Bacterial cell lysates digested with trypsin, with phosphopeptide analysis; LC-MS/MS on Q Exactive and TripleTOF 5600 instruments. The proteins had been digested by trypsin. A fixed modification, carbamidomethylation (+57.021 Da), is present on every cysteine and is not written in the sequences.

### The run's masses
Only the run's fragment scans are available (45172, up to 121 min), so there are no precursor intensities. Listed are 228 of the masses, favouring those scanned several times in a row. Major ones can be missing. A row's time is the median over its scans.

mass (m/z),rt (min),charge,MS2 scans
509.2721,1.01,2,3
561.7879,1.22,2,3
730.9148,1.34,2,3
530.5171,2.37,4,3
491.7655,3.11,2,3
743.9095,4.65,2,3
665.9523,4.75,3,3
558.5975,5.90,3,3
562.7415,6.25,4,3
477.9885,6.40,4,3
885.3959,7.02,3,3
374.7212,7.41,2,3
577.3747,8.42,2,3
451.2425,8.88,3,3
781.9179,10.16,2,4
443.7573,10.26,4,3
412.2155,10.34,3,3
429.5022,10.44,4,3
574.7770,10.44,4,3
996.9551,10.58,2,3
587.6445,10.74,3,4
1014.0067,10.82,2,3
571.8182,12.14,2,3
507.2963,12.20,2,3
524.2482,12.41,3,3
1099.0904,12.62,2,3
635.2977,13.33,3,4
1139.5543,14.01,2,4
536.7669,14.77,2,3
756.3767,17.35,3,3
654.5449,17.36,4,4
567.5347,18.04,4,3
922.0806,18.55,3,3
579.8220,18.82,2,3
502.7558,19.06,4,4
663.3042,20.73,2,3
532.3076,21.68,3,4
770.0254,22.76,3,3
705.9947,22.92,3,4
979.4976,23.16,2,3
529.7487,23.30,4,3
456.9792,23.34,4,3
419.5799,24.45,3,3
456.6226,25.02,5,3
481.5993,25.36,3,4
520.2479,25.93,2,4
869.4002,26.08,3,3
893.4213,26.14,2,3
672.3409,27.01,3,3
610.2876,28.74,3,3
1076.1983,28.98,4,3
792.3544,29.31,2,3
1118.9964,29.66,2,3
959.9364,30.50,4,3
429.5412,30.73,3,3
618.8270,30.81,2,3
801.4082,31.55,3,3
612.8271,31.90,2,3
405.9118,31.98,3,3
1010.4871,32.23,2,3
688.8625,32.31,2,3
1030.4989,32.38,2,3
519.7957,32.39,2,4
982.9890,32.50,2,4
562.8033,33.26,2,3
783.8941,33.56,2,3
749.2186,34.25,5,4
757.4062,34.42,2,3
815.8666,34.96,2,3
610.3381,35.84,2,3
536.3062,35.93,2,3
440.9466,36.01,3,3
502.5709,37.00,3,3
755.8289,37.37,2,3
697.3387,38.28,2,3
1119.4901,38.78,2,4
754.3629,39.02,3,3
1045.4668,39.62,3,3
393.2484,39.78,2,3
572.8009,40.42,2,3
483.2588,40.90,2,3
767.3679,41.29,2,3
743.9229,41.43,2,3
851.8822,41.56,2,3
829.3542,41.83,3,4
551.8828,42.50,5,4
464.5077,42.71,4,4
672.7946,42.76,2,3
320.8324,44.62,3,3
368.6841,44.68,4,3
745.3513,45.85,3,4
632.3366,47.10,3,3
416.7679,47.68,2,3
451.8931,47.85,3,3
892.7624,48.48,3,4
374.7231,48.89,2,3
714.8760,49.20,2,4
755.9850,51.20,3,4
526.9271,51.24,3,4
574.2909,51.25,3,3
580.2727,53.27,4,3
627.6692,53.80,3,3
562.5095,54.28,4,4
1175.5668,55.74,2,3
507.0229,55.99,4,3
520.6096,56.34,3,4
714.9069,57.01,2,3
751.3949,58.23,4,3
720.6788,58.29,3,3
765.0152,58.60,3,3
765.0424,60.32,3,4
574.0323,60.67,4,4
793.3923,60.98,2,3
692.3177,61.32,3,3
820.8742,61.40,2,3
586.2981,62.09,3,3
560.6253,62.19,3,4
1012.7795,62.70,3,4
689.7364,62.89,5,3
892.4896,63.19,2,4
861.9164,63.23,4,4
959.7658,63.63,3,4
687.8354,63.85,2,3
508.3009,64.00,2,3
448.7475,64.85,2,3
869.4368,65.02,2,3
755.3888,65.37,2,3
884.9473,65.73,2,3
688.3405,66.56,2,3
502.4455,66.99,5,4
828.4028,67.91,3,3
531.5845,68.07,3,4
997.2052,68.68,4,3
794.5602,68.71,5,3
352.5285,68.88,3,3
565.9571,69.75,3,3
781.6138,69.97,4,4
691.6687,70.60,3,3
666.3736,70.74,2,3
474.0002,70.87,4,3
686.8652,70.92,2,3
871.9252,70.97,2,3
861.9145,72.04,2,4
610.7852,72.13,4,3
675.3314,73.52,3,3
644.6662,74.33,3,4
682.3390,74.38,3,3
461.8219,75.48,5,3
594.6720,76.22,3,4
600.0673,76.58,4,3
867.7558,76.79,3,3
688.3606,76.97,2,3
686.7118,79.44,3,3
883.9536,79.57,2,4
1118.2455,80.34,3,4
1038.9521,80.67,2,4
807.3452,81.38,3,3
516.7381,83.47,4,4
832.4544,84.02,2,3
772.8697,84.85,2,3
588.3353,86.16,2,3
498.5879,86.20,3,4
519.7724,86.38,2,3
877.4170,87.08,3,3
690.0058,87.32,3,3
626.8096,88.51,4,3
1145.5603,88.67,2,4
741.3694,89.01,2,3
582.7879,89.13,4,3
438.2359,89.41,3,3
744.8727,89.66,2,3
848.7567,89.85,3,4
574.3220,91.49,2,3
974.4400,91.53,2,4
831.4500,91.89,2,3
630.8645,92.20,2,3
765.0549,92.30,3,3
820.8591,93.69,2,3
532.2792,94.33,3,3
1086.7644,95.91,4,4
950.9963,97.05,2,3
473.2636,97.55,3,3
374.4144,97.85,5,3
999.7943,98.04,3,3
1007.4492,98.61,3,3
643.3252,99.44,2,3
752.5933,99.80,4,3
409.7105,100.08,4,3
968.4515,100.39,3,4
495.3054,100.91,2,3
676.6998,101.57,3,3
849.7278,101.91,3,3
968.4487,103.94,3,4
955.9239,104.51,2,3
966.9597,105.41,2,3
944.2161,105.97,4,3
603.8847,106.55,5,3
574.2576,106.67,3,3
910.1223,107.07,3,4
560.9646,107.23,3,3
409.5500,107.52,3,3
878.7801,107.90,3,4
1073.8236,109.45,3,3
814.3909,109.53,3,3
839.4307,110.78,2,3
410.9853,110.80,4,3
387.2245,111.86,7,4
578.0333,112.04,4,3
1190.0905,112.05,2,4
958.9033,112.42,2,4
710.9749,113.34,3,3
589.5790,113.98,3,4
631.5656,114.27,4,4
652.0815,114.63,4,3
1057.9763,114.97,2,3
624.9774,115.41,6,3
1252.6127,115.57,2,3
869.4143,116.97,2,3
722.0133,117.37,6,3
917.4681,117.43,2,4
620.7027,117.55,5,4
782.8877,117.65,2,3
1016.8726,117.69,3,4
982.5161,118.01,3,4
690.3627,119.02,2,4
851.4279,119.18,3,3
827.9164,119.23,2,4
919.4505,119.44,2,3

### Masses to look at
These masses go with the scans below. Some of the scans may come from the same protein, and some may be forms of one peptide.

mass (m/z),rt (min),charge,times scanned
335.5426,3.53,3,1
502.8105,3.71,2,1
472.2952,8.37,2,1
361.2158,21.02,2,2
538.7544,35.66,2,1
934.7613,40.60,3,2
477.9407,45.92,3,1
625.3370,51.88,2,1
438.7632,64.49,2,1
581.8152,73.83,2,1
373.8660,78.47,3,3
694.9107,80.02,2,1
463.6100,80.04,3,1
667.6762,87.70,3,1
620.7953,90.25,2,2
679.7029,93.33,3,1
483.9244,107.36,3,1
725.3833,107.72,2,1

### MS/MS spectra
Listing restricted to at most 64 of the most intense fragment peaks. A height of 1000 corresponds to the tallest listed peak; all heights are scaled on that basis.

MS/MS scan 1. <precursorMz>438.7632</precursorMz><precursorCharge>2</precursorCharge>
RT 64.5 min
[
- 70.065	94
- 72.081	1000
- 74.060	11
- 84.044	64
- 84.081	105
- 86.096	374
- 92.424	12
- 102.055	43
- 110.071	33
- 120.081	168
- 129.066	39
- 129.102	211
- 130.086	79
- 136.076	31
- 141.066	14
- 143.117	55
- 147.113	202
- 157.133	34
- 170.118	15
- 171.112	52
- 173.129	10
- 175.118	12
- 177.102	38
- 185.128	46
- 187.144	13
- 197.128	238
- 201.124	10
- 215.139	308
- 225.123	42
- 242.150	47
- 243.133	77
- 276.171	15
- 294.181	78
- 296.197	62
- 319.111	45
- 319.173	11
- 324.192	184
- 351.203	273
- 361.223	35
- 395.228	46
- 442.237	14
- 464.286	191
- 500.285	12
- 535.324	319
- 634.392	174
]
Leading candidate: ELVALGFK
Estimated confidence: 0.99
Alternative assignments: nothing close
Source protein: Cag pathogenicity island protein (HP0538, Q75XG0)
Fragment assignments:
72.081: immonium V
84.044: immonium E-H2O
84.081: immonium K-NH3
86.096: immonium L/I
102.055: a1
120.081: immonium F
129.102: y1-H2O
130.086: y1-NH3
143.117: VA-CO internal
147.113: y1
157.133: AL-CO internal
171.112: VA internal
185.128: AL internal
215.139: a2
225.123: b2-H2O
242.150: ALG internal
243.133: b2
276.171: y2-H2O
294.181: y2
324.192: b3-H2O
351.203: y3
395.228: b4-H2O
464.286: y4
535.324: y5
634.392: y6

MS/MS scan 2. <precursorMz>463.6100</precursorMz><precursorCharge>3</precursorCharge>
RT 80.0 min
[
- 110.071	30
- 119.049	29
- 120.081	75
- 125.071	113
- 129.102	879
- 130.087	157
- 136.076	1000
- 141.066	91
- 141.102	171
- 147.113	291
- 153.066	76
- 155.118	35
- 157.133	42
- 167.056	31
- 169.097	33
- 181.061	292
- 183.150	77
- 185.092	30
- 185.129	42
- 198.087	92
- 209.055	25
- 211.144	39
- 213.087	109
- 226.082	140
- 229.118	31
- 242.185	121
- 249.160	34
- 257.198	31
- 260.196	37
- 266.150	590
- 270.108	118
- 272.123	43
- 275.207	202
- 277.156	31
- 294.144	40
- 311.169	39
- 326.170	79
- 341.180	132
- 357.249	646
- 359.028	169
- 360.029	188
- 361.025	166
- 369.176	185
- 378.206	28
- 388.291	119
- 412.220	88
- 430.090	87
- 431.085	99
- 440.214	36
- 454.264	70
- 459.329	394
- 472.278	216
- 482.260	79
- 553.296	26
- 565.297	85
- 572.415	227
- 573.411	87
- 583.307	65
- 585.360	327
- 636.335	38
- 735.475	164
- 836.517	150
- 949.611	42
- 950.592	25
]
Leading candidate: APDGVLTYIALKK
Estimated confidence: 0.99
Alternative assignments: nothing close
Source protein: Protein jag (F7209_02775, A0ABD6HRX0)
Fragment assignments:
129.102: y1-H2O
130.087: y1-NH3
136.076: immonium Y
141.102: a2
147.113: y1
169.097: b2
257.198: y2-H2O
270.108: PDG internal
272.123: DGV internal
275.207: y2
369.176: PDGV internal
388.291: y3
412.220: a5
440.214: b5
459.329: y4
482.260: PDGVL internal
553.296: b6
572.415: y5
583.307: PDGVLT internal
636.335: b7-H2O
735.475: y6
836.517: y7
949.611: y8

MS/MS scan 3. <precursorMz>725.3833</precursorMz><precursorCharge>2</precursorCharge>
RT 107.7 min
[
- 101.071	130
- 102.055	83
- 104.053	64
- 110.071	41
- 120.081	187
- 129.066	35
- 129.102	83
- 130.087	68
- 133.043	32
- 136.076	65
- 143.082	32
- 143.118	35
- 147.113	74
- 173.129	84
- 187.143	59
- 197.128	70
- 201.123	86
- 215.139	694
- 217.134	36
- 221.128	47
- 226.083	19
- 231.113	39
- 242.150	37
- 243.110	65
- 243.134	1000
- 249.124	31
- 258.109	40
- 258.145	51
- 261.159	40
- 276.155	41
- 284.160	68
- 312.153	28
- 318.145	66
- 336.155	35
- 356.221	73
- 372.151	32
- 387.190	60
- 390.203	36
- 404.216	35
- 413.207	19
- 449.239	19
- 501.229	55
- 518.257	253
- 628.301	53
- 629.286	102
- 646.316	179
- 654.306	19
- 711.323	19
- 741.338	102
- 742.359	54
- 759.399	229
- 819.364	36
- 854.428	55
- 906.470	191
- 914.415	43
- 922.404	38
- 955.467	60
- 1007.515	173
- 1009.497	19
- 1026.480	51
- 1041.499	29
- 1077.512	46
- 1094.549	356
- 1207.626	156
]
Leading candidate: LEISTFLQNQEK
Estimated confidence: 0.99
Alternative assignments: nothing close
Source protein: Protein jag (F7209_02775, A0ABD6HRX0)
Fragment assignments:
101.071: immonium Q
102.055: immonium E
120.081: immonium F
129.102: y1-H2O
130.087: y1-NH3
147.113: y1
173.129: IS-CO internal
201.123: IS internal
215.139: a2
221.128: TF-CO internal
231.113: TF-H2O internal
242.150: LQ internal
243.110: QN internal
243.134: b2
249.124: TF internal
258.109: QE internal
258.145: y2-H2O
261.159: FL internal
276.155: y2
318.145: STF-H2O internal
336.155: STF internal
356.221: b3
372.151: NQE internal
387.190: y3-NH3
404.216: y3
449.239: ISTF internal
501.229: y4-NH3
518.257: y4
628.301: y5-H2O
629.286: y5-NH3
646.316: y5
759.399: y6
906.470: y7
1007.515: y8
1077.512: y9-NH3
1094.549: y9
1207.626: y10

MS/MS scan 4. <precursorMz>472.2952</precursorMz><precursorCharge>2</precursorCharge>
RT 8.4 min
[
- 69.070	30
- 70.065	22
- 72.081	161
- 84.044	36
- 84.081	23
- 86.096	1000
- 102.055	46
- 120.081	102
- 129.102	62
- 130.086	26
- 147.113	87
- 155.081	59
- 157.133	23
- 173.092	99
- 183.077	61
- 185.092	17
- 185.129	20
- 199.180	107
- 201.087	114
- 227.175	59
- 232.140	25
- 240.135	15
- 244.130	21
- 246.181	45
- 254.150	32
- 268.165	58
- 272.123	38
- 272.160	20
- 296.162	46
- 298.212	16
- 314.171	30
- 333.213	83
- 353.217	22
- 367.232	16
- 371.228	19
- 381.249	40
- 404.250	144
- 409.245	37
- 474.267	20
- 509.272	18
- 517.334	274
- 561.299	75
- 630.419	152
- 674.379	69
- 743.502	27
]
Leading candidate: EAIILASVK
Estimated confidence: 0.99
Alternative assignments: nothing close
Source protein: Protein jag (F7209_02775, A0ABD6HRX0)
Fragment assignments:
72.081: immonium V
84.044: immonium E-H2O
84.081: immonium K-NH3
86.096: immonium L/I
102.055: a1
129.102: y1-H2O
130.086: y1-NH3
147.113: y1
157.133: AI-CO internal
173.092: a2
183.077: b2-H2O
185.129: AI internal
199.180: II-CO internal
201.087: b2
227.175: II internal
246.181: y2
254.150: LAS-H2O internal
272.160: LAS internal
296.162: b3-H2O
298.212: AII internal
314.171: b3
333.213: y3
371.228: LASV internal
404.250: y4
409.245: b4-H2O
517.334: y5
630.419: y6
743.502: y7
Another precursor seems to contribute: DGVLSLEGR/2 at m/z 473.25, with y2 232.140, b3 272.123, y4 474.267, y5 561.299, y6 674.379

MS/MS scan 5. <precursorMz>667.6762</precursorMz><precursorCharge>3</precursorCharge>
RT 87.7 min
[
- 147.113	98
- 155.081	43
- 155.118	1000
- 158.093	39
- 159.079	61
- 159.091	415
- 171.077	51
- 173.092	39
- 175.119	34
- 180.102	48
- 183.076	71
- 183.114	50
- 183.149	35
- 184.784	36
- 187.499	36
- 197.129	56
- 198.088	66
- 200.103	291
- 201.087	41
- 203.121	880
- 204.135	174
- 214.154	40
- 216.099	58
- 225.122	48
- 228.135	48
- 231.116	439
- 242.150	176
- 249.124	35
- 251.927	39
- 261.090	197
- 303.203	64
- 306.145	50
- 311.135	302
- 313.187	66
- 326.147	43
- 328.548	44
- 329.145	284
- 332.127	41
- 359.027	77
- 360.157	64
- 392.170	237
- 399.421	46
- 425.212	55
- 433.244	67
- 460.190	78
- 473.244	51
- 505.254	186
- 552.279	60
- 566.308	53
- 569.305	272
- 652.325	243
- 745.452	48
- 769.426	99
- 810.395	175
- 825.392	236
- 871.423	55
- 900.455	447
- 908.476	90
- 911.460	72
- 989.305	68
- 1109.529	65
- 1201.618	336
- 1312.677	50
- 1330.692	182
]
Leading candidate: VMEAQLQSTIMTVHEVGK
Estimated confidence: 0.99
Alternative assignments: nothing close
Source protein: Protein jag (F7209_02775, A0ABD6HRX0)
Fragment assignments:
147.113: y1
203.121: a2
204.135: y2
231.116: b2
303.203: y3
311.135: EAQ-H2O internal
313.187: AQL internal
329.145: EAQ internal
332.127: MEA internal
360.157: b3
460.190: MEAQ internal
552.279: y5-NH3
569.305: y5
769.426: y7
900.455: y8
1201.618: y11
1312.677: y12-NH3

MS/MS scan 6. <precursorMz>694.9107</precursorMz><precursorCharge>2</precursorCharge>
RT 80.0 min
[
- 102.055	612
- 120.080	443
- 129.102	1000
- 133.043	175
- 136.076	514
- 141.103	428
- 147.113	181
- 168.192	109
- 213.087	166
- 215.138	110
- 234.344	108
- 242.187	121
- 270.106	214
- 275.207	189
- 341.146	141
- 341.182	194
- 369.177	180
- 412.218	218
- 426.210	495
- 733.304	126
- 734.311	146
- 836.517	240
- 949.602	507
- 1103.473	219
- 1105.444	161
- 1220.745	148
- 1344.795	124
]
Same neutral mass as scan 2, at another charge and at about the same time. Shared peaks include scan 2's y1, y2, y7 and y8.
Leading candidate: APDGVLTYIALKK
Estimated confidence: 0.99
Alternative assignments: nothing close
Source protein: Protein jag (F7209_02775, A0ABD6HRX0)
Fragment assignments:
129.102: y1-H2O
136.076: immonium Y
141.103: a2
147.113: y1
270.106: PDG internal
275.207: y2
341.146: b4
369.177: PDGV internal
836.517: y7
949.602: y8
1220.745: y11

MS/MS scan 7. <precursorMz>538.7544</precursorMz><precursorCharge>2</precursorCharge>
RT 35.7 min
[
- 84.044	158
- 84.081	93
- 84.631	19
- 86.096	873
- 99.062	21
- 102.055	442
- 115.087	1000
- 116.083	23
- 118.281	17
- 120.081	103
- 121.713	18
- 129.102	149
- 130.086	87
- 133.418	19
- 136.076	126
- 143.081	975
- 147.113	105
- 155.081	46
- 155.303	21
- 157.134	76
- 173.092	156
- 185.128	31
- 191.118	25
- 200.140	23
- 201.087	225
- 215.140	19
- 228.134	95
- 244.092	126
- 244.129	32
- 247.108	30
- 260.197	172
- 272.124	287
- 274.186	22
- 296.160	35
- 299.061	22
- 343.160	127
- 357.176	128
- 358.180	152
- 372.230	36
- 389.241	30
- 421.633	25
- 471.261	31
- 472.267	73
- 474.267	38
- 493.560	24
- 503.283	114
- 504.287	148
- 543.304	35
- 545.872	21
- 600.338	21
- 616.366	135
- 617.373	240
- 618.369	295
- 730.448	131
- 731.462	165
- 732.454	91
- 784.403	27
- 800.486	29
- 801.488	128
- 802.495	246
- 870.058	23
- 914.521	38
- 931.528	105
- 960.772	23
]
Leading candidate: unknown

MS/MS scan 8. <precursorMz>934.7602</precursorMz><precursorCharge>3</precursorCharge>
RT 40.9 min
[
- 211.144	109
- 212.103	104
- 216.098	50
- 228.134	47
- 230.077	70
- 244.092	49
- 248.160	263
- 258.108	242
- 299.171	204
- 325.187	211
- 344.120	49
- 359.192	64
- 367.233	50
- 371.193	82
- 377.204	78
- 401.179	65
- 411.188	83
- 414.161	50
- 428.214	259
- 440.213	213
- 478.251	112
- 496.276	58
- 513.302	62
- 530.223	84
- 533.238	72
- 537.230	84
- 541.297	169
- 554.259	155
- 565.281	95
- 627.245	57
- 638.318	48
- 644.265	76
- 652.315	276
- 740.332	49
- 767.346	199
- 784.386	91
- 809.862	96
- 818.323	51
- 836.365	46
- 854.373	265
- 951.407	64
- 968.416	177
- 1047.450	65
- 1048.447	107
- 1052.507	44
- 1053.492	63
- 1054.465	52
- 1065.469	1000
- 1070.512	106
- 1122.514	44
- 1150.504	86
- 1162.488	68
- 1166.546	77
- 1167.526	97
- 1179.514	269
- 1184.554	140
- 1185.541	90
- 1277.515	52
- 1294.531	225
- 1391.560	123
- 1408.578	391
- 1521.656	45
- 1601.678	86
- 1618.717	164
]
Leading candidate: GLQELNETNANPLNDNPNSDSSTETK
Estimated confidence: 0.99
Alternative assignments: nothing close
Source protein: Cag pathogenicity island protein (HP0538, Q75XG0)
Fragment assignments:
211.144: PL internal
212.103: NP internal
216.098: TN internal
228.134: LN internal
230.077: ND internal
244.092: NE internal
248.160: y2
258.108: QE internal
299.171: b3
325.187: NPL internal
344.120: NDN internal
359.192: y3-H2O
371.193: LQE internal
377.204: y3
401.179: TNAN internal
411.188: b4-NH3
414.161: PNSD internal
428.214: b4
440.213: PLND internal
478.251: y4
513.302: a5
533.238: y10^2
541.297: b5
554.259: PLNDN internal
565.281: y5
638.318: b6-NH3
652.315: y6
767.346: y7
784.386: b7
809.862: y15^2
836.365: y8-H2O
854.373: y8
968.416: y9
1047.450: y10-H2O
1048.447: y10-NH3
1052.507: b10-H2O
1053.492: b10-NH3
1065.469: y10
1070.512: b10
1162.488: y11-NH3
1166.546: b11-H2O
1167.526: b11-NH3
1179.514: y11
1184.554: b11
1277.515: y12-NH3
1294.531: y12
1391.560: y13-NH3
1408.578: y13
1521.656: y14
1601.678: y15-NH3
1618.717: y15

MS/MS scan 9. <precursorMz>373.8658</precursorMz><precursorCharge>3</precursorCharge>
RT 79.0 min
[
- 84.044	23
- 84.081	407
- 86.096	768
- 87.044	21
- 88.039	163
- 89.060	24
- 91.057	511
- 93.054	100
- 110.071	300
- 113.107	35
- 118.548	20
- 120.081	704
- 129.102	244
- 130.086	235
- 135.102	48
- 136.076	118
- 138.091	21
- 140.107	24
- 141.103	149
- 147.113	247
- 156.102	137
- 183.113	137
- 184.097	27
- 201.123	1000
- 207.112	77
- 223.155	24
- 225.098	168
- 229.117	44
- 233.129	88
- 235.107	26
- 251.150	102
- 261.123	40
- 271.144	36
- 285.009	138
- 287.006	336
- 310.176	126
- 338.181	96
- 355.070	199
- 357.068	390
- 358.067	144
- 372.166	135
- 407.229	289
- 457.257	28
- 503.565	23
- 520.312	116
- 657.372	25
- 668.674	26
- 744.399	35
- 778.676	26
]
Leading candidate: DLFSHLPYK
Estimated confidence: 0.99
Alternative assignments: nothing close
Source protein: Protein jag (F7209_02775, A0ABD6HRX0)
Fragment assignments:
84.081: immonium K-NH3
86.096: immonium L/I
88.039: a1
110.071: immonium H
120.081: immonium F
129.102: y1-H2O
130.086: y1-NH3
136.076: immonium Y
147.113: y1
201.123: a2
207.112: FS-CO internal
223.155: HL-CO internal
225.098: SH internal
229.117: b2
233.129: PY-CO internal
235.107: FS internal
251.150: HL internal
261.123: PY internal
310.176: y2
338.181: SHL internal
372.166: FSH internal
407.229: y3
520.312: y4
657.372: y5
744.399: y6

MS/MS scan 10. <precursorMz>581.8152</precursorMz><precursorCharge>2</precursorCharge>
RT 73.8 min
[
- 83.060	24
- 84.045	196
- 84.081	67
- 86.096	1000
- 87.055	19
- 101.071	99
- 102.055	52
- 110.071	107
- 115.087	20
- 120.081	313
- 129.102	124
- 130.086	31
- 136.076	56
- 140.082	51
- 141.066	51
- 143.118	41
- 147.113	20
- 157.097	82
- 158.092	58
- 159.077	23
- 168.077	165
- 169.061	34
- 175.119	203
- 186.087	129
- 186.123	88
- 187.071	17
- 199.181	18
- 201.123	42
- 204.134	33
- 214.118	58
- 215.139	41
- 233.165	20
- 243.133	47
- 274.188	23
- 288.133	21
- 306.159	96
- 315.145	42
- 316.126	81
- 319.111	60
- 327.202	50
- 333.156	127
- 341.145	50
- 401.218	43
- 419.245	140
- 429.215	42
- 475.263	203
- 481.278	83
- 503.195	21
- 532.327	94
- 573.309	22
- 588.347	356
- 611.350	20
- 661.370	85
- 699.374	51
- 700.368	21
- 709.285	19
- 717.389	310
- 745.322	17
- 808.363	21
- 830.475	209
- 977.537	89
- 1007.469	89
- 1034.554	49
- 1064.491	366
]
Leading candidate: QGFLELSNVR
Estimated confidence: 0.99
Alternative assignments: nothing close
Source protein: Flagellar basal-body rod protein FlgG (flgG, A0A3G5AM91)
Fragment assignments:
84.045: immonium E-H2O
86.096: immonium L/I
87.055: immonium N
101.071: a1
102.055: immonium E
120.081: immonium F
158.092: a2
168.077: b2-H2O
169.061: b2-NH3
175.119: y1
186.087: b2
186.123: NV-CO internal
201.123: LS internal
214.118: NV internal
215.139: LE-CO internal
243.133: LE internal
274.188: y2
315.145: b3-H2O
316.126: b3-NH3
333.156: b3
429.215: b4-NH3
475.263: y4
588.347: y5
699.374: y6-H2O
700.368: y6-NH3
717.389: y6
830.475: y7
977.537: y8

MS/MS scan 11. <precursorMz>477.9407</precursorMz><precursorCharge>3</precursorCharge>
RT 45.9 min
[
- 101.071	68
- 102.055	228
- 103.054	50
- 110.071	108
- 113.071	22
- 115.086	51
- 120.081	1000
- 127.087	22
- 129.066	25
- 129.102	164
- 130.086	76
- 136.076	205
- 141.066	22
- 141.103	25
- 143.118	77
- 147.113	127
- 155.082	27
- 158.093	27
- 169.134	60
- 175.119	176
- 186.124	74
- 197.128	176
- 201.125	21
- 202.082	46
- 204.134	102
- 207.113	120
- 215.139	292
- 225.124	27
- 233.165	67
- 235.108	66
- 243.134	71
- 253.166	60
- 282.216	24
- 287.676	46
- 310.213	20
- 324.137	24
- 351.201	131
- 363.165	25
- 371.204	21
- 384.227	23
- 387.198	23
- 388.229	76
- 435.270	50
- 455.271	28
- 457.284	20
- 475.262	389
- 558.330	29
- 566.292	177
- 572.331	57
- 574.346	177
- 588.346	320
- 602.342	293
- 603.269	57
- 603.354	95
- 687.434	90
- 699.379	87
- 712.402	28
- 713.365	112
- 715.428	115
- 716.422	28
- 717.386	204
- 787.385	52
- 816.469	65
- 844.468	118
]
Relative to scan 10, this peptide measures about 269.18 Da heavier. Recurring here: scan 10's y1, y4, y5 and y6. Shifted by that mass: scan 10's b2 to 455.271 (b4 here), b3 to 602.342 (b5 here).
Leading candidate: LRQGFLELSNVR
Estimated confidence: 0.99
Alternative assignments: nothing close
Source protein: Flagellar basal-body rod protein FlgG (flgG, A0A3G5AM91)
Fragment assignments:
101.071: immonium Q
102.055: immonium E
120.081: immonium F
127.087: b2-NH3^2
158.093: y1-NH3
175.119: y1
201.125: LS internal
202.082: SN internal
215.139: LE-CO internal
225.124: LE-H2O internal
243.134: LE internal
253.166: b2-NH3
371.204: y3-NH3
388.229: y3
455.271: b4
475.262: y4
574.346: a5
588.346: y5
602.342: b5
687.434: a6
699.379: y6-H2O
715.428: b6
717.386: y6
816.469: a7
844.468: b7

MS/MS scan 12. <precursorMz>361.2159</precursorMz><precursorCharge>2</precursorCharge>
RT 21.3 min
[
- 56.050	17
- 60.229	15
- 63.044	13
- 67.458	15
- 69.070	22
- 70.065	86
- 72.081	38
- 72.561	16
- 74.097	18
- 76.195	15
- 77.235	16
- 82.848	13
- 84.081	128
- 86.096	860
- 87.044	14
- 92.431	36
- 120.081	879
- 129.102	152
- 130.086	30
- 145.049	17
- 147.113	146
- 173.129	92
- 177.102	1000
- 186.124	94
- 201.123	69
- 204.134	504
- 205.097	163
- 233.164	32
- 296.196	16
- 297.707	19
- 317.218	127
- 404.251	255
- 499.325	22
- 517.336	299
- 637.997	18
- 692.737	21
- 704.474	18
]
Leading candidate: GFLSIGK
Estimated confidence: 0.99
Alternative assignments: nothing close
Source protein: Protein jag (F7209_02775, A0ABD6HRX0)
Fragment assignments:
84.081: immonium K-NH3
86.096: immonium L/I
120.081: immonium F
129.102: y1-H2O
130.086: y1-NH3
147.113: y1
173.129: LS-CO internal
177.102: a2
186.124: y2-H2O
201.123: LS internal
204.134: y2
205.097: b2
317.218: y3
404.251: y4
499.325: y5-H2O
517.336: y5

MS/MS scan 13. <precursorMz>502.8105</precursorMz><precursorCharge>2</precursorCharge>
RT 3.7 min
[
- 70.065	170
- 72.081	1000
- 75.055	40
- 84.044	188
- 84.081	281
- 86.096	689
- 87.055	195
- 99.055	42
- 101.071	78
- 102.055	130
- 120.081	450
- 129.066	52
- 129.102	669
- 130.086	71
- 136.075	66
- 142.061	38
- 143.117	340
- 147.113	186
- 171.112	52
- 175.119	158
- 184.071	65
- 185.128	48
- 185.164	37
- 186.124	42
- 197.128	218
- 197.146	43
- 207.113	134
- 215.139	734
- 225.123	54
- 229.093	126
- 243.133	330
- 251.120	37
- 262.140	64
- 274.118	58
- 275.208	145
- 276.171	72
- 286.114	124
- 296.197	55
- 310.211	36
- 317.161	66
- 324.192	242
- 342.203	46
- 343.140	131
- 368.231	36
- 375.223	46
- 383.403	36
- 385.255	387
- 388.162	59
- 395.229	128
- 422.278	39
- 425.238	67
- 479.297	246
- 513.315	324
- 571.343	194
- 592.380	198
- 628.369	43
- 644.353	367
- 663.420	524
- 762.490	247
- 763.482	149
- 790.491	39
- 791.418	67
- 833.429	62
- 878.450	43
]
Against scan 1, the neutral mass is about 128.09 Da heavier. Shared peaks include that scan's b2 and y1. Shifted by that mass: that scan's y2 to 422.278 (y3 here), y3 to 479.297 (y4 here), y4 to 592.380 (y5 here), y5 to 663.420 (y6 here), y6 to 762.490 (y7 here).
Leading candidate: ELVALGFKK
Estimated confidence: 0.99
Alternative assignments: nothing close
Source protein: Cag pathogenicity island protein (HP0538, Q75XG0)
Fragment assignments:
72.081: immonium V
84.044: immonium E-H2O
84.081: immonium K-NH3
86.096: immonium L/I
102.055: a1
120.081: immonium F
129.102: y1-H2O
130.086: y1-NH3
143.117: VA-CO internal
147.113: y1
171.112: VA internal
185.128: AL internal
215.139: a2
225.123: b2-H2O
243.133: b2
275.208: y2
276.171: FK internal
324.192: b3-H2O
342.203: b3
395.229: b4-H2O
422.278: y3
479.297: y4
592.380: y5
663.420: y6
762.490: y7
Another precursor seems to contribute: AGSFMQPLR/2 at m/z 503.76, with b2 129.066, y1 175.119, y3 385.255, y4 513.315, y5 644.353, y6 791.418, y7 878.450

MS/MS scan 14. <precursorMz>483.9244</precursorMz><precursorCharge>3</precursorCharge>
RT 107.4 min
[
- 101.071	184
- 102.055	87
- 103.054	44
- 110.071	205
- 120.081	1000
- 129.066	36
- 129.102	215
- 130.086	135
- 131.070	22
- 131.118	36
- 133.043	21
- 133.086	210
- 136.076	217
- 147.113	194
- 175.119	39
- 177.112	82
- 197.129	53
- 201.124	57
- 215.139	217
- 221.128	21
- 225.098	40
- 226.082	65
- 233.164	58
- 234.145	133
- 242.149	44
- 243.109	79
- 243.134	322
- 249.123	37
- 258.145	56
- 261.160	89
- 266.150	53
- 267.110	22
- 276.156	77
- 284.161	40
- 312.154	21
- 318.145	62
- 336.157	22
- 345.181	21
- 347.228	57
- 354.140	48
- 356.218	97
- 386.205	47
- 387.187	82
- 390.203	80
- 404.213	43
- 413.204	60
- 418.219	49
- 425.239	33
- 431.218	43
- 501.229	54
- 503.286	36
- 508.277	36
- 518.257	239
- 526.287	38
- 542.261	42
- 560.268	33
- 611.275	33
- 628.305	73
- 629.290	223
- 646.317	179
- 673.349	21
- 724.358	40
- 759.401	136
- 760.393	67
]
Same neutral mass as scan 3, at another charge and at about the same time. The peaks in common include scan 3's b2, b3, y1, y2, y3, y4, y5 and y6.
Leading candidate: LEISTFLQNQEK
Estimated confidence: 0.99
Alternative assignments: nothing close
Source protein: Protein jag (F7209_02775, A0ABD6HRX0)
Fragment assignments:
101.071: immonium Q
102.055: immonium E
120.081: immonium F
129.102: y1-H2O
130.086: y1-NH3
147.113: y1
201.124: IS internal
215.139: a2
221.128: TF-CO internal
233.164: FL-CO internal
242.149: LQ internal
243.109: QN internal
243.134: b2
249.123: TF internal
258.145: y2-H2O
261.160: FL internal
276.156: y2
318.145: STF-H2O internal
336.157: STF internal
356.218: b3
386.205: y3-H2O
387.187: y3-NH3
404.213: y3
425.239: b4-H2O
501.229: y4-NH3
518.257: y4
526.287: b5-H2O
628.305: y5-H2O
629.290: y5-NH3
646.317: y5
673.349: b6-H2O
759.401: y6

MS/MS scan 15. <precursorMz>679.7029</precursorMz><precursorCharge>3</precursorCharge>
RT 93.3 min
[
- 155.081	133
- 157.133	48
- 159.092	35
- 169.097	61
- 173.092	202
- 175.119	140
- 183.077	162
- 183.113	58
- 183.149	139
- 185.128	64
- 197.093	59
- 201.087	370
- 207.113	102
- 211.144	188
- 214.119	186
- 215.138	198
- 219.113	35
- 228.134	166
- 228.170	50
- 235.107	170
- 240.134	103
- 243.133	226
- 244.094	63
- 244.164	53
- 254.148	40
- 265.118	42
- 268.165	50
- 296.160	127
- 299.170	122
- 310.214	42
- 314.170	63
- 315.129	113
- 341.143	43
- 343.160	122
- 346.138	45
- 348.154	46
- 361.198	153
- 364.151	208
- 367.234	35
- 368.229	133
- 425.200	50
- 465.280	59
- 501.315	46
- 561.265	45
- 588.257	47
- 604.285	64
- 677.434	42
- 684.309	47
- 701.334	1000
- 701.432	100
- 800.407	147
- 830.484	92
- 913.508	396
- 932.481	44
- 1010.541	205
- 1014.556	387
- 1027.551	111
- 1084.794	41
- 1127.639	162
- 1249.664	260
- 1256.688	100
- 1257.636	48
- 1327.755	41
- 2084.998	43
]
Leading candidate: VNEAFVKPAAPLVPNEWR
Estimated confidence: 0.99
Alternative assignments: nothing close
Source protein: Cag pathogenicity island protein (HP0538, Q75XG0)
Fragment assignments:
159.092: immonium W
175.119: y1
197.093: b2-NH3
214.119: b2
240.134: PAA internal
310.214: PLV internal
315.129: NEA internal
341.143: PNE internal
343.160: b3
348.154: EAF internal
361.198: y2
368.229: KPAA internal
561.265: b5
604.285: y4
684.309: y5-NH3
701.334: y5
800.407: y6
1010.541: y8
1027.551: b10
1249.664: y11

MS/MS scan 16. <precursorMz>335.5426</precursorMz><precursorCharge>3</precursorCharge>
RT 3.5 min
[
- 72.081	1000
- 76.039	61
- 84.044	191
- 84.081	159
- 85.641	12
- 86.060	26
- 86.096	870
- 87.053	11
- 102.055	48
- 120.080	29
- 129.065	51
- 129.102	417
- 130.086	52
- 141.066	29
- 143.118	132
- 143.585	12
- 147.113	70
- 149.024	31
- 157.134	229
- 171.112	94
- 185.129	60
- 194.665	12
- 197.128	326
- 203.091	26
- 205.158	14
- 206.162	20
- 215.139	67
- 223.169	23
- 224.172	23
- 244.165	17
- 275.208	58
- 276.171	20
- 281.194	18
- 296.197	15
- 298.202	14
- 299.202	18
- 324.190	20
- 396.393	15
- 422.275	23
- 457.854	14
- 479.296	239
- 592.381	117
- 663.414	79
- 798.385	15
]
The same neutral mass as scan 13, at another charge and at about the same time. Shared peaks include that scan's y1, y2, y3, y4, y5 and y6.
Leading candidate: ELVALGFKK
Estimated confidence: 0.99
Alternative assignments: nothing close
Source protein: Cag pathogenicity island protein (HP0538, Q75XG0)
Fragment assignments:
72.081: immonium V
84.044: immonium E-H2O
84.081: immonium K-NH3
86.096: immonium L/I
102.055: a1
120.080: immonium F
129.102: y1-H2O
130.086: y1-NH3
143.118: VA-CO internal
147.113: y1
157.134: AL-CO internal
171.112: VA internal
185.129: AL internal
215.139: a2
275.208: y2
276.171: FK internal
324.190: b3-H2O
422.275: y3
479.296: y4
592.381: y5
663.414: y6

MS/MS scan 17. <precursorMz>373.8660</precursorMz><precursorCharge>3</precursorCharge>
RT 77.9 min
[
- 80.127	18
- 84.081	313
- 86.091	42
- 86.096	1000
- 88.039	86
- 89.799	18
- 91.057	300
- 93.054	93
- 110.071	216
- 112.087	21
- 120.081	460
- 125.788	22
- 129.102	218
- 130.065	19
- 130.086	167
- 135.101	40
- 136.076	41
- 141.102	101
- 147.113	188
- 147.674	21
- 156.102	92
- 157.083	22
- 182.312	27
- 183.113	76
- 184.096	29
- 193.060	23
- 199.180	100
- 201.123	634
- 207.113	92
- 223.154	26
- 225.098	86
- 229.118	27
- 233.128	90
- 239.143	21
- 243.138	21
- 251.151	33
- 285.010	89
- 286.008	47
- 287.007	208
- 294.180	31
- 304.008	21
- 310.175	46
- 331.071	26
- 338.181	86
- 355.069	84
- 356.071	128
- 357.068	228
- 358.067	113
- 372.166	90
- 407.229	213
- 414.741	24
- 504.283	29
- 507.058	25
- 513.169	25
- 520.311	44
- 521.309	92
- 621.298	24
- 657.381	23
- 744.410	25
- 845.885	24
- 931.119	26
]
The same precursor as scan 9. Recurring here: that scan's b2, y1, y2, y3, y4, y5 and y6.
Leading candidate: DLFSHLPYK
Estimated confidence: 0.99
Alternative assignments: nothing close
Source protein: Protein jag (F7209_02775, A0ABD6HRX0)
Fragment assignments:
84.081: immonium K-NH3
86.096: immonium L/I
88.039: a1
110.071: immonium H
120.081: immonium F
129.102: y1-H2O
130.086: y1-NH3
136.076: immonium Y
147.113: y1
201.123: a2
223.154: HL-CO internal
225.098: SH internal
229.118: b2
251.151: HL internal
310.175: y2
338.181: SHL internal
372.166: FSH internal
407.229: y3
520.311: y4
657.381: y5
744.410: y6

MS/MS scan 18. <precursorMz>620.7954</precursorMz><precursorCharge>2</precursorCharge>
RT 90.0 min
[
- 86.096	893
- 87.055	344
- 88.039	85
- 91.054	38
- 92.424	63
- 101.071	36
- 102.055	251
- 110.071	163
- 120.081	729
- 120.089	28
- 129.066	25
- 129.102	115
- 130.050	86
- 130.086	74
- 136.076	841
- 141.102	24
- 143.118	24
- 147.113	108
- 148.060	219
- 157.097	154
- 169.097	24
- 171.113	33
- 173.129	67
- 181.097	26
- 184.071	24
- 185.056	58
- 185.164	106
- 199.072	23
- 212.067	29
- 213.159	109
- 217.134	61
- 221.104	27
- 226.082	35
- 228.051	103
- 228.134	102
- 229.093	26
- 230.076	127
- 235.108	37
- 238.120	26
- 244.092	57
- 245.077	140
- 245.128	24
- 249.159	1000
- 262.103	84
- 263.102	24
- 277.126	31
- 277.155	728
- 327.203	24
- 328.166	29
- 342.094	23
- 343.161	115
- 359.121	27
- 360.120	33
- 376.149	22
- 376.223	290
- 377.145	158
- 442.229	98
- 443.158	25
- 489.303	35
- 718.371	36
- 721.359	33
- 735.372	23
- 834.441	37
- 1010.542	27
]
Leading candidate: YIVINDFNNE
Estimated confidence: 0.99
Alternative assignments: nothing close
Source protein: Protein jag (F7209_02775, A0ABD6HRX0)
Fragment assignments:
86.096: immonium L/I
87.055: immonium N
88.039: immonium D
102.055: immonium E
120.081: immonium F
130.050: y1-H2O
136.076: immonium Y
148.060: y1
185.164: IV-CO internal
213.159: IV internal
228.134: IN internal
229.093: NN internal
230.076: ND internal
235.108: DF-CO internal
244.092: y2-H2O
245.077: y2-NH3
249.159: a2
262.103: y2
263.102: DF internal
277.155: b2
327.203: VIN internal
343.161: IND internal
359.121: y3-NH3
376.149: y3
376.223: b3
377.145: NDF internal
442.229: VIND internal
489.303: b4
718.371: b6

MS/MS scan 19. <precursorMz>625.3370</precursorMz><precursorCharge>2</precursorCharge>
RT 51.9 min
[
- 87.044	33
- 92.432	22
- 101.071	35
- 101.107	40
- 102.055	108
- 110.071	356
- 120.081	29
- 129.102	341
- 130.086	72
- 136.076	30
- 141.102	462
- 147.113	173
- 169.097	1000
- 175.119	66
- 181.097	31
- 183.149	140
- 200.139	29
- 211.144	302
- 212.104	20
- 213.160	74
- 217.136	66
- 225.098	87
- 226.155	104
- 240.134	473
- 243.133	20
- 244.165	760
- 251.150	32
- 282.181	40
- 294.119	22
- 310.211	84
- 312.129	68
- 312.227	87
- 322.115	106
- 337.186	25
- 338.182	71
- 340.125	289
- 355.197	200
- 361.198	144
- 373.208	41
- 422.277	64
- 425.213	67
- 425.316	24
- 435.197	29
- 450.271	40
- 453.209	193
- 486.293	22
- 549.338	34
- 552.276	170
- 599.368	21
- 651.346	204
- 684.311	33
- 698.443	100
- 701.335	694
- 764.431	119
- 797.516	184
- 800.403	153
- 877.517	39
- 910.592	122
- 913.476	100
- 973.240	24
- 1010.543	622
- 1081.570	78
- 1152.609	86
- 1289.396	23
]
Compared with scan 15, this peptide measures about 787.43 Da lighter. Recurring here: that scan's y1, y2, y5, y6 and y8.
Leading candidate: PAAPLVPNEWR
Estimated confidence: 0.99
Alternative assignments: nothing close
Source protein: Cag pathogenicity island protein (HP0538, Q75XG0)
Fragment assignments:
102.055: immonium E
141.102: a2
169.097: b2
175.119: y1
183.149: PL-CO internal
211.144: PL internal
212.104: PN internal
213.160: LV internal
240.134: b3
282.181: APL internal
310.211: PLV internal
337.186: b4
361.198: y2
422.277: a5
450.271: b5
549.338: b6
684.311: y5-NH3
701.335: y5
800.403: y6
1010.543: y8
1081.570: y9
1152.609: y10

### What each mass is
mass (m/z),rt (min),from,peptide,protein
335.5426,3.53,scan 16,ELVALGFKK,Cag pathogenicity island protein (Q75XG0)
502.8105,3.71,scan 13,ELVALGFKK,Cag pathogenicity island protein (Q75XG0)
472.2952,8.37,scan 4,EAIILASVK,Protein jag (A0ABD6HRX0)
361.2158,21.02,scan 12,GFLSIGK,Protein jag (A0ABD6HRX0)
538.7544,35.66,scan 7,unassigned,-
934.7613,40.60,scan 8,GLQELNETNANPLNDNPNSDSSTETK,Cag pathogenicity island protein (Q75XG0)
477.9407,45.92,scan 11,LRQGFLELSNVR,flgG
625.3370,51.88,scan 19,PAAPLVPNEWR,Cag pathogenicity island protein (Q75XG0)
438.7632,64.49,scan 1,ELVALGFK,Cag pathogenicity island protein (Q75XG0)
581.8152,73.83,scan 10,QGFLELSNVR,flgG
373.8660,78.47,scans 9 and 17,DLFSHLPYK,Protein jag (A0ABD6HRX0)
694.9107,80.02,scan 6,APDGVLTYIALKK,Protein jag (A0ABD6HRX0)
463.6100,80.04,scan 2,APDGVLTYIALKK,Protein jag (A0ABD6HRX0)
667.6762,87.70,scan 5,VMEAQLQSTIMTVHEVGK,Protein jag (A0ABD6HRX0)
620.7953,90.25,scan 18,YIVINDFNNE,Protein jag (A0ABD6HRX0)
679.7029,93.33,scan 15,VNEAFVKPAAPLVPNEWR,Cag pathogenicity island protein (Q75XG0)
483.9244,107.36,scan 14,LEISTFLQNQEK,Protein jag (A0ABD6HRX0)
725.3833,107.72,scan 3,LEISTFLQNQEK,Protein jag (A0ABD6HRX0)

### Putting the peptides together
- Scans 1, 8, 13, 15, 16 and 19: 5 peptides of Cag pathogenicity island protein (HP0538, Q75XG0). These scans cover residues 36-44, 107-132 and 146-163 of its 306 residues.
- Scans 2, 3, 4, 5, 6, 9, 12, 14, 17 and 18: 7 peptides of Protein jag (F7209_02775, A0ABD6HRX0). These scans cover residues 41-47, 49-57, 126-134, 189-218, 223-235 and 256-265 of its 265 residues.
- Scans 10 and 11: 2 peptides of Flagellar basal-body rod protein FlgG (flgG, A0A3G5AM91). These scans cover residues 214-225 of its 262 residues.